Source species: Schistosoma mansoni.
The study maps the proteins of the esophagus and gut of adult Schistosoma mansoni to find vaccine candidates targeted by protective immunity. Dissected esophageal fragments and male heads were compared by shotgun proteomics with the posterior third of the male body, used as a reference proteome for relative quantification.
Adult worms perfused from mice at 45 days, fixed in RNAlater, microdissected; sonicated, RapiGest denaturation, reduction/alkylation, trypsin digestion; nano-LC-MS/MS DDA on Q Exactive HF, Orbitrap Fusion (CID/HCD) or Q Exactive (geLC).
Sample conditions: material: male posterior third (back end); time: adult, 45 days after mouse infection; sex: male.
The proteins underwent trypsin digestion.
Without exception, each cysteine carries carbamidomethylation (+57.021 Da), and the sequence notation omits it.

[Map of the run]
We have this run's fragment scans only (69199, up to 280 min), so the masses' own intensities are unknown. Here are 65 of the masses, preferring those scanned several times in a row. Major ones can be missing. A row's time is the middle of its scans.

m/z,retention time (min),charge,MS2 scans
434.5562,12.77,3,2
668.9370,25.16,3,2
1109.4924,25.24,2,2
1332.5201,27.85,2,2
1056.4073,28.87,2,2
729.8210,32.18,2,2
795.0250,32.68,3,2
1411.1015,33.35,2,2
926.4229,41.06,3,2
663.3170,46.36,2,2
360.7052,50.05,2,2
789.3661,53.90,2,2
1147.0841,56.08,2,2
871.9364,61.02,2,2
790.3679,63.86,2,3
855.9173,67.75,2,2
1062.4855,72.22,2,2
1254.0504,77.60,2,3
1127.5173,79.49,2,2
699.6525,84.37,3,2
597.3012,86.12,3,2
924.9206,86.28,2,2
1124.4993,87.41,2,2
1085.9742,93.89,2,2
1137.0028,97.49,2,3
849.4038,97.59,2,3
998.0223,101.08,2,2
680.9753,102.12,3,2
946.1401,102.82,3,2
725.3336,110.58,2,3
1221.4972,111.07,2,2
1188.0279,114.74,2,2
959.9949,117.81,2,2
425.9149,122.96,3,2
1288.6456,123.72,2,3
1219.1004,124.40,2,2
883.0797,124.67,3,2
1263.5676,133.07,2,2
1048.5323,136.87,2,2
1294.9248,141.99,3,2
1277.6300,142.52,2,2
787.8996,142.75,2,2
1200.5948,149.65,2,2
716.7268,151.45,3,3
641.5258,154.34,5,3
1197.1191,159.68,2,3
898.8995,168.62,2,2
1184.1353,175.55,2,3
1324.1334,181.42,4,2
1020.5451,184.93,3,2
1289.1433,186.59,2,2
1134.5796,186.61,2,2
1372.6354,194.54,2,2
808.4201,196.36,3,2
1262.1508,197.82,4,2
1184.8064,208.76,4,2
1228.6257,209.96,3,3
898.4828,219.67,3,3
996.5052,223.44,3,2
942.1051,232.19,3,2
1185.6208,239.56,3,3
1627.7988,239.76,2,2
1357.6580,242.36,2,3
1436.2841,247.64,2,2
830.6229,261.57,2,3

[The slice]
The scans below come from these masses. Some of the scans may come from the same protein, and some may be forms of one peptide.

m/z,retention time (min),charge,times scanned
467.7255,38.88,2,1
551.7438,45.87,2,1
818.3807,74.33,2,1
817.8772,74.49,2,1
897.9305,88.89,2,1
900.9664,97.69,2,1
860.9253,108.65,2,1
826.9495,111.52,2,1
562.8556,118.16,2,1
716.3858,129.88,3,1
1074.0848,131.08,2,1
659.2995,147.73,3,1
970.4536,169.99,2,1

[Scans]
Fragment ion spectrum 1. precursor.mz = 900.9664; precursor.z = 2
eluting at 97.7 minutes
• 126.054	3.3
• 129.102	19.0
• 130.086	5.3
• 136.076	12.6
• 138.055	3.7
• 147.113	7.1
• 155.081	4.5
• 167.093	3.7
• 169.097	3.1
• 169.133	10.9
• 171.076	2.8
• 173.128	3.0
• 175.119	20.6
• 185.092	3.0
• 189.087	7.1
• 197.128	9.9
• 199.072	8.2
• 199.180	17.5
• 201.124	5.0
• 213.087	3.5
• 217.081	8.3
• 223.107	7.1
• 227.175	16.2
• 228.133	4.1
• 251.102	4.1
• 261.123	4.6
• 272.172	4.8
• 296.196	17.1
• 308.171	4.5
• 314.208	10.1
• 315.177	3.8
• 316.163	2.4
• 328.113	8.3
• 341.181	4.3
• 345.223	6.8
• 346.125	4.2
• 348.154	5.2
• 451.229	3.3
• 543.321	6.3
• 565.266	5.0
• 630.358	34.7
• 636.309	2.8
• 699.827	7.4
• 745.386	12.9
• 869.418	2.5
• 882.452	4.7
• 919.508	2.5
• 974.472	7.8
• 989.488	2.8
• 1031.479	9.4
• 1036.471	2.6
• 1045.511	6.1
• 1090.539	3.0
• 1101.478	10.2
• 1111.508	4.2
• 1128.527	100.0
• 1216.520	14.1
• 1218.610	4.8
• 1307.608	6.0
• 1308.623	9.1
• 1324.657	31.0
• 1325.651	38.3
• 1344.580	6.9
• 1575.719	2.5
Fragment assignments: 175.119 (y1), 345.223 (y3), 543.321 (y5), 630.358 (y6), 745.386 (y7), 1031.479 (y10), 1128.527 (y11), 1324.657 (y13), 227.175 (b2), 314.208 (b3), 1111.508 (y11-NH3), 1307.608 (y13-NH3), 296.196 (b3-H2O), 199.180 (a2), 155.081 (internal PG), 169.133 (internal PV-CO), 173.128 (internal IS-CO), 185.092 (internal SP), 197.128 (internal PV), 201.124 (internal IS), 223.107 (internal SY-CO), 251.102 (internal SY), 261.123 (internal YP), 348.154 (internal SYP), 136.076 (imm Y), 1325.651 (y13 isotope)
First choice: LISYPVPGNDDSPTAVR
ID confidence: very likely
Could also be: nothing close

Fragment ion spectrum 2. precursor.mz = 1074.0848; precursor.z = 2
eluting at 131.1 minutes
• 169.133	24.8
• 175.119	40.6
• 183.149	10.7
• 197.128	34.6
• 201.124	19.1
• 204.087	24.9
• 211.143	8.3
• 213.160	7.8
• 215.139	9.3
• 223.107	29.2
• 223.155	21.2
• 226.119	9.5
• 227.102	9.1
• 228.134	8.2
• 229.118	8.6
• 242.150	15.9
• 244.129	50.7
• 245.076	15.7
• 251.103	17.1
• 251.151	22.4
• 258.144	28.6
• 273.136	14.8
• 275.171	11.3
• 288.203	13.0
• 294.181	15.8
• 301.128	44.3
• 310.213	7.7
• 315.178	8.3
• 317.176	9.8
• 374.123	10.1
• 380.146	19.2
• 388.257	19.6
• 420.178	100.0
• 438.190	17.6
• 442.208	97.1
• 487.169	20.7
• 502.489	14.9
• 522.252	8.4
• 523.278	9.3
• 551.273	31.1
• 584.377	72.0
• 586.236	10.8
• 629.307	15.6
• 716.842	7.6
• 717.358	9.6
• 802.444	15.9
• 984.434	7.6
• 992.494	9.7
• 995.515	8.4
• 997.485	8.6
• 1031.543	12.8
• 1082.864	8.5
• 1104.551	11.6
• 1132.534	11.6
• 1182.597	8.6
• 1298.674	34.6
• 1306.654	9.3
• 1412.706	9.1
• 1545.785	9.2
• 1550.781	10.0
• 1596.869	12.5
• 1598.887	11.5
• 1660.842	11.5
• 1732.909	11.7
Fragment assignments: 275.171 (y2), 388.257 (y3), 584.377 (y5), 1596.869 (y15), 301.128 (b2), 438.190 (b3), 551.273 (b4), 1104.551 (b9), 1660.842 (b15), 258.144 (y2-NH3), 420.178 (b3-H2O), 716.842 (b13-H2O++), 1545.785 (b14-H2O), 273.136 (a2), 523.278 (a4), 310.213 (internal LPV)
First choice: HYHLPVEDLTSASLPVIQK
ID confidence: very likely
Could also be: nothing close

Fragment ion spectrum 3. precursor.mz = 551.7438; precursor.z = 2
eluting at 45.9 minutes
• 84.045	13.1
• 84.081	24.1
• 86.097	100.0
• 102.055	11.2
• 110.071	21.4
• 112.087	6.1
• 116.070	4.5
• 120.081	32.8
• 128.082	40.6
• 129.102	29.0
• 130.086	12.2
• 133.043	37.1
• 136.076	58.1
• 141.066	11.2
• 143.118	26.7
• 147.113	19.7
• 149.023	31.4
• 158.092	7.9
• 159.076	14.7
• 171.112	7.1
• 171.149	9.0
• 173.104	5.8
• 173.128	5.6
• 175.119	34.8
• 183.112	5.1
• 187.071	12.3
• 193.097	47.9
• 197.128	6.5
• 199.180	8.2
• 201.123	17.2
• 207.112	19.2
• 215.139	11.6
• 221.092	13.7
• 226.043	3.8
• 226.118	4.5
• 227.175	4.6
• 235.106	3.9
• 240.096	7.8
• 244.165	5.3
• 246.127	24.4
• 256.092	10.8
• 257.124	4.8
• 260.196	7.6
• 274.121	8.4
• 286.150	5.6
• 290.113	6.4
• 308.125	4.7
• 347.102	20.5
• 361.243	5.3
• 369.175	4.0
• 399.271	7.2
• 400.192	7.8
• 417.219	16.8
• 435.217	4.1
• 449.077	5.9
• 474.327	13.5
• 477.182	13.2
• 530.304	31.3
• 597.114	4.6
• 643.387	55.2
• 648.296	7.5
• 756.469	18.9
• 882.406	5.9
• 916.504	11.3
Fragment assignments: nothing assigned
First choice: not identified
Part of the spectrum fits: GECILINQR, 2+, precursor 551.79. Ions: 175.119 (y1), 187.071 (b2), 347.102 (b3), 417.219 (y3), 530.304 (y4), 643.387 (y5), 756.469 (y6), 916.504 (y7)

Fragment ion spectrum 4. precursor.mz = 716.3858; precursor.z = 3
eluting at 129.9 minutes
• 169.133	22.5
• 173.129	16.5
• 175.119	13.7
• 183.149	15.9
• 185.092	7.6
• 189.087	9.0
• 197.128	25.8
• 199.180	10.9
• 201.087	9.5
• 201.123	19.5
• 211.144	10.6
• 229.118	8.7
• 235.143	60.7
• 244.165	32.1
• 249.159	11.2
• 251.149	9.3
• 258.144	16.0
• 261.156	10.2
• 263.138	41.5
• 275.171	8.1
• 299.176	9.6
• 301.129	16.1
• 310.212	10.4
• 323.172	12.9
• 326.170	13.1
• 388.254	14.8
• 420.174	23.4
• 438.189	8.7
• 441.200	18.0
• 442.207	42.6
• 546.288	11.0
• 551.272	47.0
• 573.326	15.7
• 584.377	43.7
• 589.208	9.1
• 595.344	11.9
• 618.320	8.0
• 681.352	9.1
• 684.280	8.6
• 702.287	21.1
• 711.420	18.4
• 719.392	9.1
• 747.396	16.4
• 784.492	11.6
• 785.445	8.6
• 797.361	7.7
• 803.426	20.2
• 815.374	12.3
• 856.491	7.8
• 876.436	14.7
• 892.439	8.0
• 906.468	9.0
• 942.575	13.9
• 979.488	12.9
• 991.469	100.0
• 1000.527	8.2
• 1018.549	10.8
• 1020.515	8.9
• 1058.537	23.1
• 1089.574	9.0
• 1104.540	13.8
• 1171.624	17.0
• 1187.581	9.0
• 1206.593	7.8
The same neutral mass as scan 2, in a different charge state. Shared peaks include scan 2's b2, b3, b4, b9, y2, y3 and y5.
Fragment assignments: 275.171 (y2), 388.254 (y3), 244.165 (y4++), 584.377 (y5), 784.492 (y7), 942.575 (y9), 301.129 (b2), 438.189 (b3), 551.272 (b4), 747.396 (b6), 876.436 (b7), 991.469 (b8), 1104.540 (b9), 258.144 (y2-NH3), 420.174 (b3-H2O), 1187.581 (b10-H2O), 310.212 (internal LPV), 326.170 (internal PVE), 441.200 (internal PVED)
First choice: HYHLPVEDLTSASLPVIQK
ID confidence: near certain
Could also be: nothing close

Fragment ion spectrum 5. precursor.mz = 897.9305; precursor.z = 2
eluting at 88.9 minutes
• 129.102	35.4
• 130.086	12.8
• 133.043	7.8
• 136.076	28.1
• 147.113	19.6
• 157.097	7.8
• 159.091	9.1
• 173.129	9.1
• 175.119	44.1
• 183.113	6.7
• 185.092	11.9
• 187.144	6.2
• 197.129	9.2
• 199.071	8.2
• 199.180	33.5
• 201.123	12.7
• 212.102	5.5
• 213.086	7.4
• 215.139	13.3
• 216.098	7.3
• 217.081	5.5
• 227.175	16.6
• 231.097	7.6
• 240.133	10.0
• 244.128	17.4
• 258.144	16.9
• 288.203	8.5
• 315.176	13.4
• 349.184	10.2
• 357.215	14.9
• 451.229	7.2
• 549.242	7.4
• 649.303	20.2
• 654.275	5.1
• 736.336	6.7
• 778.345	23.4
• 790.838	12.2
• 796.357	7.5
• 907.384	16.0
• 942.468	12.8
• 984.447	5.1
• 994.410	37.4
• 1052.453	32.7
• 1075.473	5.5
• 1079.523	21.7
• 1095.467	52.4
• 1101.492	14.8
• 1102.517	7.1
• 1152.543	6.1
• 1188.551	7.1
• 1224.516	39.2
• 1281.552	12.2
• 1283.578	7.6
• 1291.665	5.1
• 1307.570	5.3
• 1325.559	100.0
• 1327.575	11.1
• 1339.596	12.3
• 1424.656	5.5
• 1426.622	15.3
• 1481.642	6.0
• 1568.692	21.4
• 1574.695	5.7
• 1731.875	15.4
Fragment assignments: 175.119 (y1), 349.184 (y3), 649.303 (y5), 778.345 (y6), 907.384 (y7), 994.410 (y8), 1095.467 (y9), 1224.516 (y10), 1325.559 (y11), 1481.642 (y13), 1568.692 (y14), 227.175 (b2), 1307.570 (y11-H2O), 654.275 (y11-H2O++), 199.180 (a2), 129.102 (internal GV-CO), 157.097 (internal GV), 173.129 (internal LS-CO), 183.113 (internal LS-H2O), 199.071 (internal SE-H2O), 201.123 (internal LS), 213.086 (internal TE-H2O), 217.081 (internal SE), 231.097 (internal TE), 240.133 (internal LSG-H2O), 244.128 (internal SGV), 258.144 (internal LSG), 357.215 (internal LSGV), 159.091 (imm W)
First choice: LLSGVTETSEENWSSR
ID confidence: near certain
Could also be: nothing close

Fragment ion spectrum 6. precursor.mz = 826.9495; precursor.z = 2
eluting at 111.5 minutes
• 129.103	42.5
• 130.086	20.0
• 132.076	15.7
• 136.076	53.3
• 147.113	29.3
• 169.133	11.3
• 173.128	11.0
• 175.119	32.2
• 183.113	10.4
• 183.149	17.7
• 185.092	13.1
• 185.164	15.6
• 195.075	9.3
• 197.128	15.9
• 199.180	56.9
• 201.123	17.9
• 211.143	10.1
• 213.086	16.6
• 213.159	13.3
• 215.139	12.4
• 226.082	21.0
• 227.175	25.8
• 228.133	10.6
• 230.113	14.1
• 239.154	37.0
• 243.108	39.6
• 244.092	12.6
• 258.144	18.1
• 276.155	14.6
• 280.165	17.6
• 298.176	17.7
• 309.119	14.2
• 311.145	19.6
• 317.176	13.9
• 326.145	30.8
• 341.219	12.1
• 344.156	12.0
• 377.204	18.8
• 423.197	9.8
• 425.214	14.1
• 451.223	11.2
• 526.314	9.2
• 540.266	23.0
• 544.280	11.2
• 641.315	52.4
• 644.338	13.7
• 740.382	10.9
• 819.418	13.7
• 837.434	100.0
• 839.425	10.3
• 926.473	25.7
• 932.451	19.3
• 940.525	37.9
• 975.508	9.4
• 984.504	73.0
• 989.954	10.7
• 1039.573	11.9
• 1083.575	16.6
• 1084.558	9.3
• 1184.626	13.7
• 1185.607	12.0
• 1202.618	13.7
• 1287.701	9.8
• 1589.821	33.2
Fragment assignments: 147.113 (y1), 276.155 (y2), 377.204 (y3), 540.266 (y4), 641.315 (y5), 740.382 (y6), 837.434 (y7), 984.504 (y8), 1083.575 (y9), 1184.626 (y10), 227.175 (b2), 341.219 (b3), 129.103 (y1-H2O), 130.086 (y1-NH3), 258.144 (y2-H2O), 819.418 (y7-H2O), 199.180 (a2), 169.133 (internal PV-CO), 173.128 (internal TV-CO), 183.113 (internal TV-H2O), 197.128 (internal PV), 201.123 (internal TV), 228.133 (internal IN), 230.113 (internal QT), 243.108 (internal NQ), 280.165 (internal PVT-H2O), 298.176 (internal PVT), 326.145 (internal NQT-H2O), 344.156 (internal NQT), 136.076 (imm Y)
First choice: LINQTVFPVTYTEK
ID confidence: near certain
Could also be: nothing close

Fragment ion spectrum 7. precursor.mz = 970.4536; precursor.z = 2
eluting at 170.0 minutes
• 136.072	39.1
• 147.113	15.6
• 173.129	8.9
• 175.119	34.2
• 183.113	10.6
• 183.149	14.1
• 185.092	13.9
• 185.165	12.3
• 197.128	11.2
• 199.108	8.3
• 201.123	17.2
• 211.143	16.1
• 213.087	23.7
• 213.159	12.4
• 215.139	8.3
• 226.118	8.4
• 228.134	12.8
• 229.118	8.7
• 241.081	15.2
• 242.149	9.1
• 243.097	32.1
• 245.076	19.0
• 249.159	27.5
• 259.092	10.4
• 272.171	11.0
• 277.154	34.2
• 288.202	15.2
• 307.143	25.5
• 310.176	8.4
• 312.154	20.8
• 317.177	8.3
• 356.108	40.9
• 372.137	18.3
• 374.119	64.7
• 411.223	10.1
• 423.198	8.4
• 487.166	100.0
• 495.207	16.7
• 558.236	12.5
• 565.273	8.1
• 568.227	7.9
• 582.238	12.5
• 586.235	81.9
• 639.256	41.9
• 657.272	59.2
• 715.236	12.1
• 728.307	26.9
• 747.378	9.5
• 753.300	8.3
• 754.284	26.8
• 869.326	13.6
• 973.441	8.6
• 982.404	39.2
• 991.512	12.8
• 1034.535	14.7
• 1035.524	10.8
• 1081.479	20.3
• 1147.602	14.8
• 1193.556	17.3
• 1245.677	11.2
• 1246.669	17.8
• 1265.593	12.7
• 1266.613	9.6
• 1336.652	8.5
Fragment assignments: 147.113 (y1), 310.176 (y2), 277.154 (b2), 495.207 (y4-NH3), 249.159 (a2)
First choice: LYIFPDSGAMGYLSDYK
ID confidence: toss-up
Could also be: nothing close

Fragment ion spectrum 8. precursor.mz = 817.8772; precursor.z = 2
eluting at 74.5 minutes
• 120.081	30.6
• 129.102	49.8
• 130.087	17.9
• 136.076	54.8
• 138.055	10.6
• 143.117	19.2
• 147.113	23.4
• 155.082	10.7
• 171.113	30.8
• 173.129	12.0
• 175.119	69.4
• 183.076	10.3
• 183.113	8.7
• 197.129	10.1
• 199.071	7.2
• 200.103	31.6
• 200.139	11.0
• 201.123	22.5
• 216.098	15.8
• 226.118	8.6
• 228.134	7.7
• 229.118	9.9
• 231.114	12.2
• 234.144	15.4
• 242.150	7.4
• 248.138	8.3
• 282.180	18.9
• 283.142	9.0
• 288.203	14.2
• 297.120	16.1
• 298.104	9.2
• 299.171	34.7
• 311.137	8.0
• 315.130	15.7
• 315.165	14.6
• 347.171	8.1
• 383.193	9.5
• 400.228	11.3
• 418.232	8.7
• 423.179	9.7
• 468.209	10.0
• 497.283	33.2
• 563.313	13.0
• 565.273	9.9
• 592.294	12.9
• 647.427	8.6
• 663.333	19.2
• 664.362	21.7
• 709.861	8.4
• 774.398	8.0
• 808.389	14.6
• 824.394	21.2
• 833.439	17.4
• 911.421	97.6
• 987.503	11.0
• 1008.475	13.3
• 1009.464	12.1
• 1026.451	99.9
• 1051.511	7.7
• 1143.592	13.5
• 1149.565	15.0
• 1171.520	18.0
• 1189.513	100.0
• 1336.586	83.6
Fragment assignments: 175.119 (y1), 288.203 (y2), 563.313 (y5), 664.362 (y6), 824.394 (y7), 911.421 (y8), 1026.451 (y9), 1189.513 (y10), 1336.586 (y11), 171.113 (b2), 299.171 (b3), 143.117 (a2), 173.129 (internal SL-CO), 183.113 (internal SL-H2O), 200.103 (internal AQ), 201.123 (internal SL), 283.142 (internal FY-CO), 311.137 (internal FY), 347.171 (internal AQF), 120.081 (imm F), 136.076 (imm Y)
First choice: VAQFYDSCTSTSLR
ID confidence: near certain
Could also be: nothing close

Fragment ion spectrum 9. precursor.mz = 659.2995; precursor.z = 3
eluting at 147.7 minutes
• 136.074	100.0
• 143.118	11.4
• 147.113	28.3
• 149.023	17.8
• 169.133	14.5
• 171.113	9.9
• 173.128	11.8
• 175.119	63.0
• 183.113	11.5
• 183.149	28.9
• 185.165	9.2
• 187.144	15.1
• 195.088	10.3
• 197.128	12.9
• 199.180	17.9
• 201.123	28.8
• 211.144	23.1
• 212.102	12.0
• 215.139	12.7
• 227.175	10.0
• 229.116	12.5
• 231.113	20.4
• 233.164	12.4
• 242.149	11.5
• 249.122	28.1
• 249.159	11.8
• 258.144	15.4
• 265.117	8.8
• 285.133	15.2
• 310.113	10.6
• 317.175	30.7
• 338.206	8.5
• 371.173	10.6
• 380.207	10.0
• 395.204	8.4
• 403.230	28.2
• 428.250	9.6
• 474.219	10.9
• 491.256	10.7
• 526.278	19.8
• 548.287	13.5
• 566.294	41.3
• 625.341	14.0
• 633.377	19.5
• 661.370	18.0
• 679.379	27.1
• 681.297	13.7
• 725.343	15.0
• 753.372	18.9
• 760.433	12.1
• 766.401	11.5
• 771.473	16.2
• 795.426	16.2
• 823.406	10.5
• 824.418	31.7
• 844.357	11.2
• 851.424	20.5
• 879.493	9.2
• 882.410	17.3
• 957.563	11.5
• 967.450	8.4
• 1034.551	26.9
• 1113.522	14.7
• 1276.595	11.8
Fragment assignments: 175.119 (y1), 403.230 (y3), 566.294 (y4), 679.379 (y5), 851.424 (y7), 1113.522 (y9), 1276.595 (y10), 548.287 (y4-H2O), 661.370 (y5-H2O), 681.297 (b6-H2O), 844.357 (b7-H2O), 249.122 (a2), 310.113 (internal DGH), 136.074 (imm Y)
First choice: EFLDGHYFDGDLYLDR via the M+1 peak
ID confidence: very likely
Could also be: nothing close

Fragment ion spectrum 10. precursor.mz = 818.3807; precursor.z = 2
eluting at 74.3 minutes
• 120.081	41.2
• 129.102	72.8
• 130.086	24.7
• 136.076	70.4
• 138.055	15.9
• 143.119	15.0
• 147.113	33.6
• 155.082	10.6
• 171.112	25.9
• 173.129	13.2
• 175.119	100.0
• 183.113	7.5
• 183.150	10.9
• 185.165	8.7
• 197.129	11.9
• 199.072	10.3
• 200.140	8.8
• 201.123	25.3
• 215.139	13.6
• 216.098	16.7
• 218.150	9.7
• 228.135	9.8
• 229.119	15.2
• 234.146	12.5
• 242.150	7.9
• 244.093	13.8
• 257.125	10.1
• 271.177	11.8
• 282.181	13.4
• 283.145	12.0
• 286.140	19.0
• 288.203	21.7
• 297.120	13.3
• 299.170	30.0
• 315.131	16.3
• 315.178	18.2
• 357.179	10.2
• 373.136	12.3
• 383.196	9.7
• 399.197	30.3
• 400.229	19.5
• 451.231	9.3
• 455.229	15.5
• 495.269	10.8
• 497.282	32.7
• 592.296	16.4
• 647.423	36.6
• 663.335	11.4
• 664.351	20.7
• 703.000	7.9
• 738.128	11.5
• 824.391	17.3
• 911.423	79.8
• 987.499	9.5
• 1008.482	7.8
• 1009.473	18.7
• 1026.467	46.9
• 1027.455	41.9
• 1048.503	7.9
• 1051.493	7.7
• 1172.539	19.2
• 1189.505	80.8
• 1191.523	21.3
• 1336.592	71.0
Fragment assignments: 175.119 (y1), 288.203 (y2), 664.351 (y6), 824.391 (y7), 911.423 (y8), 1026.467 (y9), 1189.505 (y10), 1336.592 (y11), 171.112 (b2), 299.170 (b3), 143.119 (a2), 271.177 (a3), 173.129 (internal SL-CO), 183.113 (internal SL-H2O), 201.123 (internal SL), 120.081 (imm F), 136.076 (imm Y)
First choice: VAQFYDSCTSTSLR via the M+1 peak
ID confidence: near certain
Could also be: nothing close

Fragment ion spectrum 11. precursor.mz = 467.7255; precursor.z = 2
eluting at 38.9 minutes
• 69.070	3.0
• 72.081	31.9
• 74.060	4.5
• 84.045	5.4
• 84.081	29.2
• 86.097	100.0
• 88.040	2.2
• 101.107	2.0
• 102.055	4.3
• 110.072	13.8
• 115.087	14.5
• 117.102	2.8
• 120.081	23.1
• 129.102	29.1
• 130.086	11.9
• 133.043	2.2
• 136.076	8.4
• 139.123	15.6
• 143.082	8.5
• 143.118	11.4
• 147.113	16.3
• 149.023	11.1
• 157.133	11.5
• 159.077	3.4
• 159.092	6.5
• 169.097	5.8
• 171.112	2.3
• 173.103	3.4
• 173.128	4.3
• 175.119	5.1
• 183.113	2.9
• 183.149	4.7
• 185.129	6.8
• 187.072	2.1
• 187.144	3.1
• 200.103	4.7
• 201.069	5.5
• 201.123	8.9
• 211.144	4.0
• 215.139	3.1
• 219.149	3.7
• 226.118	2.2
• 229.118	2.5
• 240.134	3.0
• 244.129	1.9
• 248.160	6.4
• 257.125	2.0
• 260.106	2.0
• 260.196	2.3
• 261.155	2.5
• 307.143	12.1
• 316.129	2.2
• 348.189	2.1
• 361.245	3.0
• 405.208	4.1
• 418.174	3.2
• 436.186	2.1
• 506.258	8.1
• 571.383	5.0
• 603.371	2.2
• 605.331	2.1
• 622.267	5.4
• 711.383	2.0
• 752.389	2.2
Fragment assignments: 147.113 (y1), 307.143 (y2), 436.186 (y3), 622.267 (y4), 143.082 (b2), 200.103 (b3), 129.102 (y1-H2O), 130.086 (y1-NH3), 418.174 (y3-H2O), 115.087 (a2), 84.045 (imm E-H2O), 84.081 (imm K-NH3), 86.097 (imm L/I), 101.107 (imm K), 102.055 (imm E), 133.043 (imm C(cam)), 159.092 (imm W)
First choice: AAGIWECK
ID confidence: near certain
Could also be: nothing close

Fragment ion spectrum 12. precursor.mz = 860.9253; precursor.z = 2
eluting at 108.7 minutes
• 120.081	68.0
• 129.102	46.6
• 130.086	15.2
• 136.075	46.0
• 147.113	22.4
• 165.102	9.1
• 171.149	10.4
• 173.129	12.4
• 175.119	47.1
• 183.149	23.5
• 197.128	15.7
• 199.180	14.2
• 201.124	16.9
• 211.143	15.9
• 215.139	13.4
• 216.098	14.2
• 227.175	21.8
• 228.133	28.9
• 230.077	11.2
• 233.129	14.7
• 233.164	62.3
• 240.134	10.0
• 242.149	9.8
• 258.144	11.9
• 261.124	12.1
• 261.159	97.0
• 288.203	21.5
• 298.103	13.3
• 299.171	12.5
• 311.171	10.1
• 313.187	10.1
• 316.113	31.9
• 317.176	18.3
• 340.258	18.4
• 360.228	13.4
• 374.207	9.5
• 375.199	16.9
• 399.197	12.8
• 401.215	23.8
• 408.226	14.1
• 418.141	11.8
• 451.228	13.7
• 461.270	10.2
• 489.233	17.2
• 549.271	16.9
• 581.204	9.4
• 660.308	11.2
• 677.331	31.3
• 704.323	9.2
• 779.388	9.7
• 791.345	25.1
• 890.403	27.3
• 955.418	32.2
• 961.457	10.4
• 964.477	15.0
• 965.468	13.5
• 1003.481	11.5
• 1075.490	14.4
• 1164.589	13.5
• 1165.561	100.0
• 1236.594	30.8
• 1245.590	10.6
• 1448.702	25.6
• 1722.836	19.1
Fragment assignments: 147.113 (y1), 261.159 (y2), 360.228 (y3), 461.270 (y4), 964.477 (y8), 1164.589 (y10), 316.113 (b3), 129.102 (y1-H2O), 130.086 (y1-NH3), 660.308 (y6-NH3), 298.103 (b3-H2O)
First choice: EGEIQSIWTSETVNK
ID confidence: near certain
Could also be: nothing close

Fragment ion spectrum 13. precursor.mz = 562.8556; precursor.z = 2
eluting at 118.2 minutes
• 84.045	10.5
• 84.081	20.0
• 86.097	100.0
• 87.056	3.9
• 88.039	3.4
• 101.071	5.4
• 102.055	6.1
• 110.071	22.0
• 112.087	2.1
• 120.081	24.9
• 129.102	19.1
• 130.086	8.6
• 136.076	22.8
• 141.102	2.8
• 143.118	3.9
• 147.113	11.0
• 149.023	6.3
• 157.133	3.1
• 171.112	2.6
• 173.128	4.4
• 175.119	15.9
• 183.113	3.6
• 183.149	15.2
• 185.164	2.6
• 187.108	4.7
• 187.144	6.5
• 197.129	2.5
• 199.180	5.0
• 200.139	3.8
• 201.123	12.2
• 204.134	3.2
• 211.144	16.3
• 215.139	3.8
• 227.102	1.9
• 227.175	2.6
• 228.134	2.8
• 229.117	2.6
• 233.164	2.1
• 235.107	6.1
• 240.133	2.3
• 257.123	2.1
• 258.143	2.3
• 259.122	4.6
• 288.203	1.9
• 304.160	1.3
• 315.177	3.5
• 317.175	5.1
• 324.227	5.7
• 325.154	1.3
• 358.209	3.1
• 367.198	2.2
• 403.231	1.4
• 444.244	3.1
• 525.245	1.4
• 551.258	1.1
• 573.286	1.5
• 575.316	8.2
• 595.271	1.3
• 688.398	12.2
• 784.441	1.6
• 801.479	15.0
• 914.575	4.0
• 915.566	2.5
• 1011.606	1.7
Fragment assignments: 175.119 (y1), 304.160 (y2), 575.316 (y5), 688.398 (y6), 801.479 (y7), 211.144 (b2), 324.227 (b3), 183.149 (a2), 143.118 (internal IG-CO), 171.112 (internal IG), 187.144 (internal TL-CO), 197.129 (internal TL-H2O), 199.180 (internal II-CO), 215.139 (internal TL), 227.175 (internal II), 84.045 (imm E-H2O), 86.097 (imm L/I), 102.055 (imm E), 112.087 (imm R-NH3)
First choice: IPIIIGTLER
ID confidence: near certain
Could also be: nothing close

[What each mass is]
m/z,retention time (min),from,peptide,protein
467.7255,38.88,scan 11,AAGIWECK,Large ribosomal subunit protein eL43 (O17307)
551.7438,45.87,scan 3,unknown,-
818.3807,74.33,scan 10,VAQFYDSCTSTSLR via the M+1 peak,Family M13 non-peptidase homologue (M13 family) (A0A3Q0KBE3)
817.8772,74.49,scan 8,VAQFYDSCTSTSLR,Family M13 non-peptidase homologue (M13 family) (A0A3Q0KBE3)
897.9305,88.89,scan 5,LLSGVTETSEENWSSR,Family M13 non-peptidase homologue (M13 family) (A0A3Q0KBE3)
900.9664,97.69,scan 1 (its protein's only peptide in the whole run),LISYPVPGNDDSPTAVR,Small ribosomal subunit protein uS2m (G4VSZ7) (rests on one peptide)
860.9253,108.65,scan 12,EGEIQSIWTSETVNK,Family M13 non-peptidase homologue (M13 family) (A0A3Q0KBE3)
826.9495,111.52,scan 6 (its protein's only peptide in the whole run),LINQTVFPVTYTEK,N-terminal methionine N(alpha)-acetyltransferase NatE (G4V884) (rests on one peptide)
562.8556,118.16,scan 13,IPIIIGTLER,Family M13 non-peptidase homologue (M13 family) (A0A3Q0KBE3)
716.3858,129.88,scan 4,HYHLPVEDLTSASLPVIQK,Putative dual-specificity phosphatase (G4VR73)
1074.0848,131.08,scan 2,HYHLPVEDLTSASLPVIQK,Putative dual-specificity phosphatase (G4VR73)
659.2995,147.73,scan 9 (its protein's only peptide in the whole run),EFLDGHYFDGDLYLDR via the M+1 peak,Prostamide/prostaglandin F synthase (A0A5K4EYR3) (rests on one peptide)
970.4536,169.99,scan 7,LYIFPDSGAMGYLSDYK (uncertain),"Family M13 non-peptidase homologue (M13 family) (A0A3Q0KBE3), if the peptide is right"

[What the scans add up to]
- Scans 5, 8, 10, 12 and 13: 4 peptides of Family M13 non-peptidase homologue (M13 family) (A0A3Q0KBE3). These scans cover residues 237-250, 465-474, 636-651 and 716-730 of its 878 residues. Scan 7 may belong here too.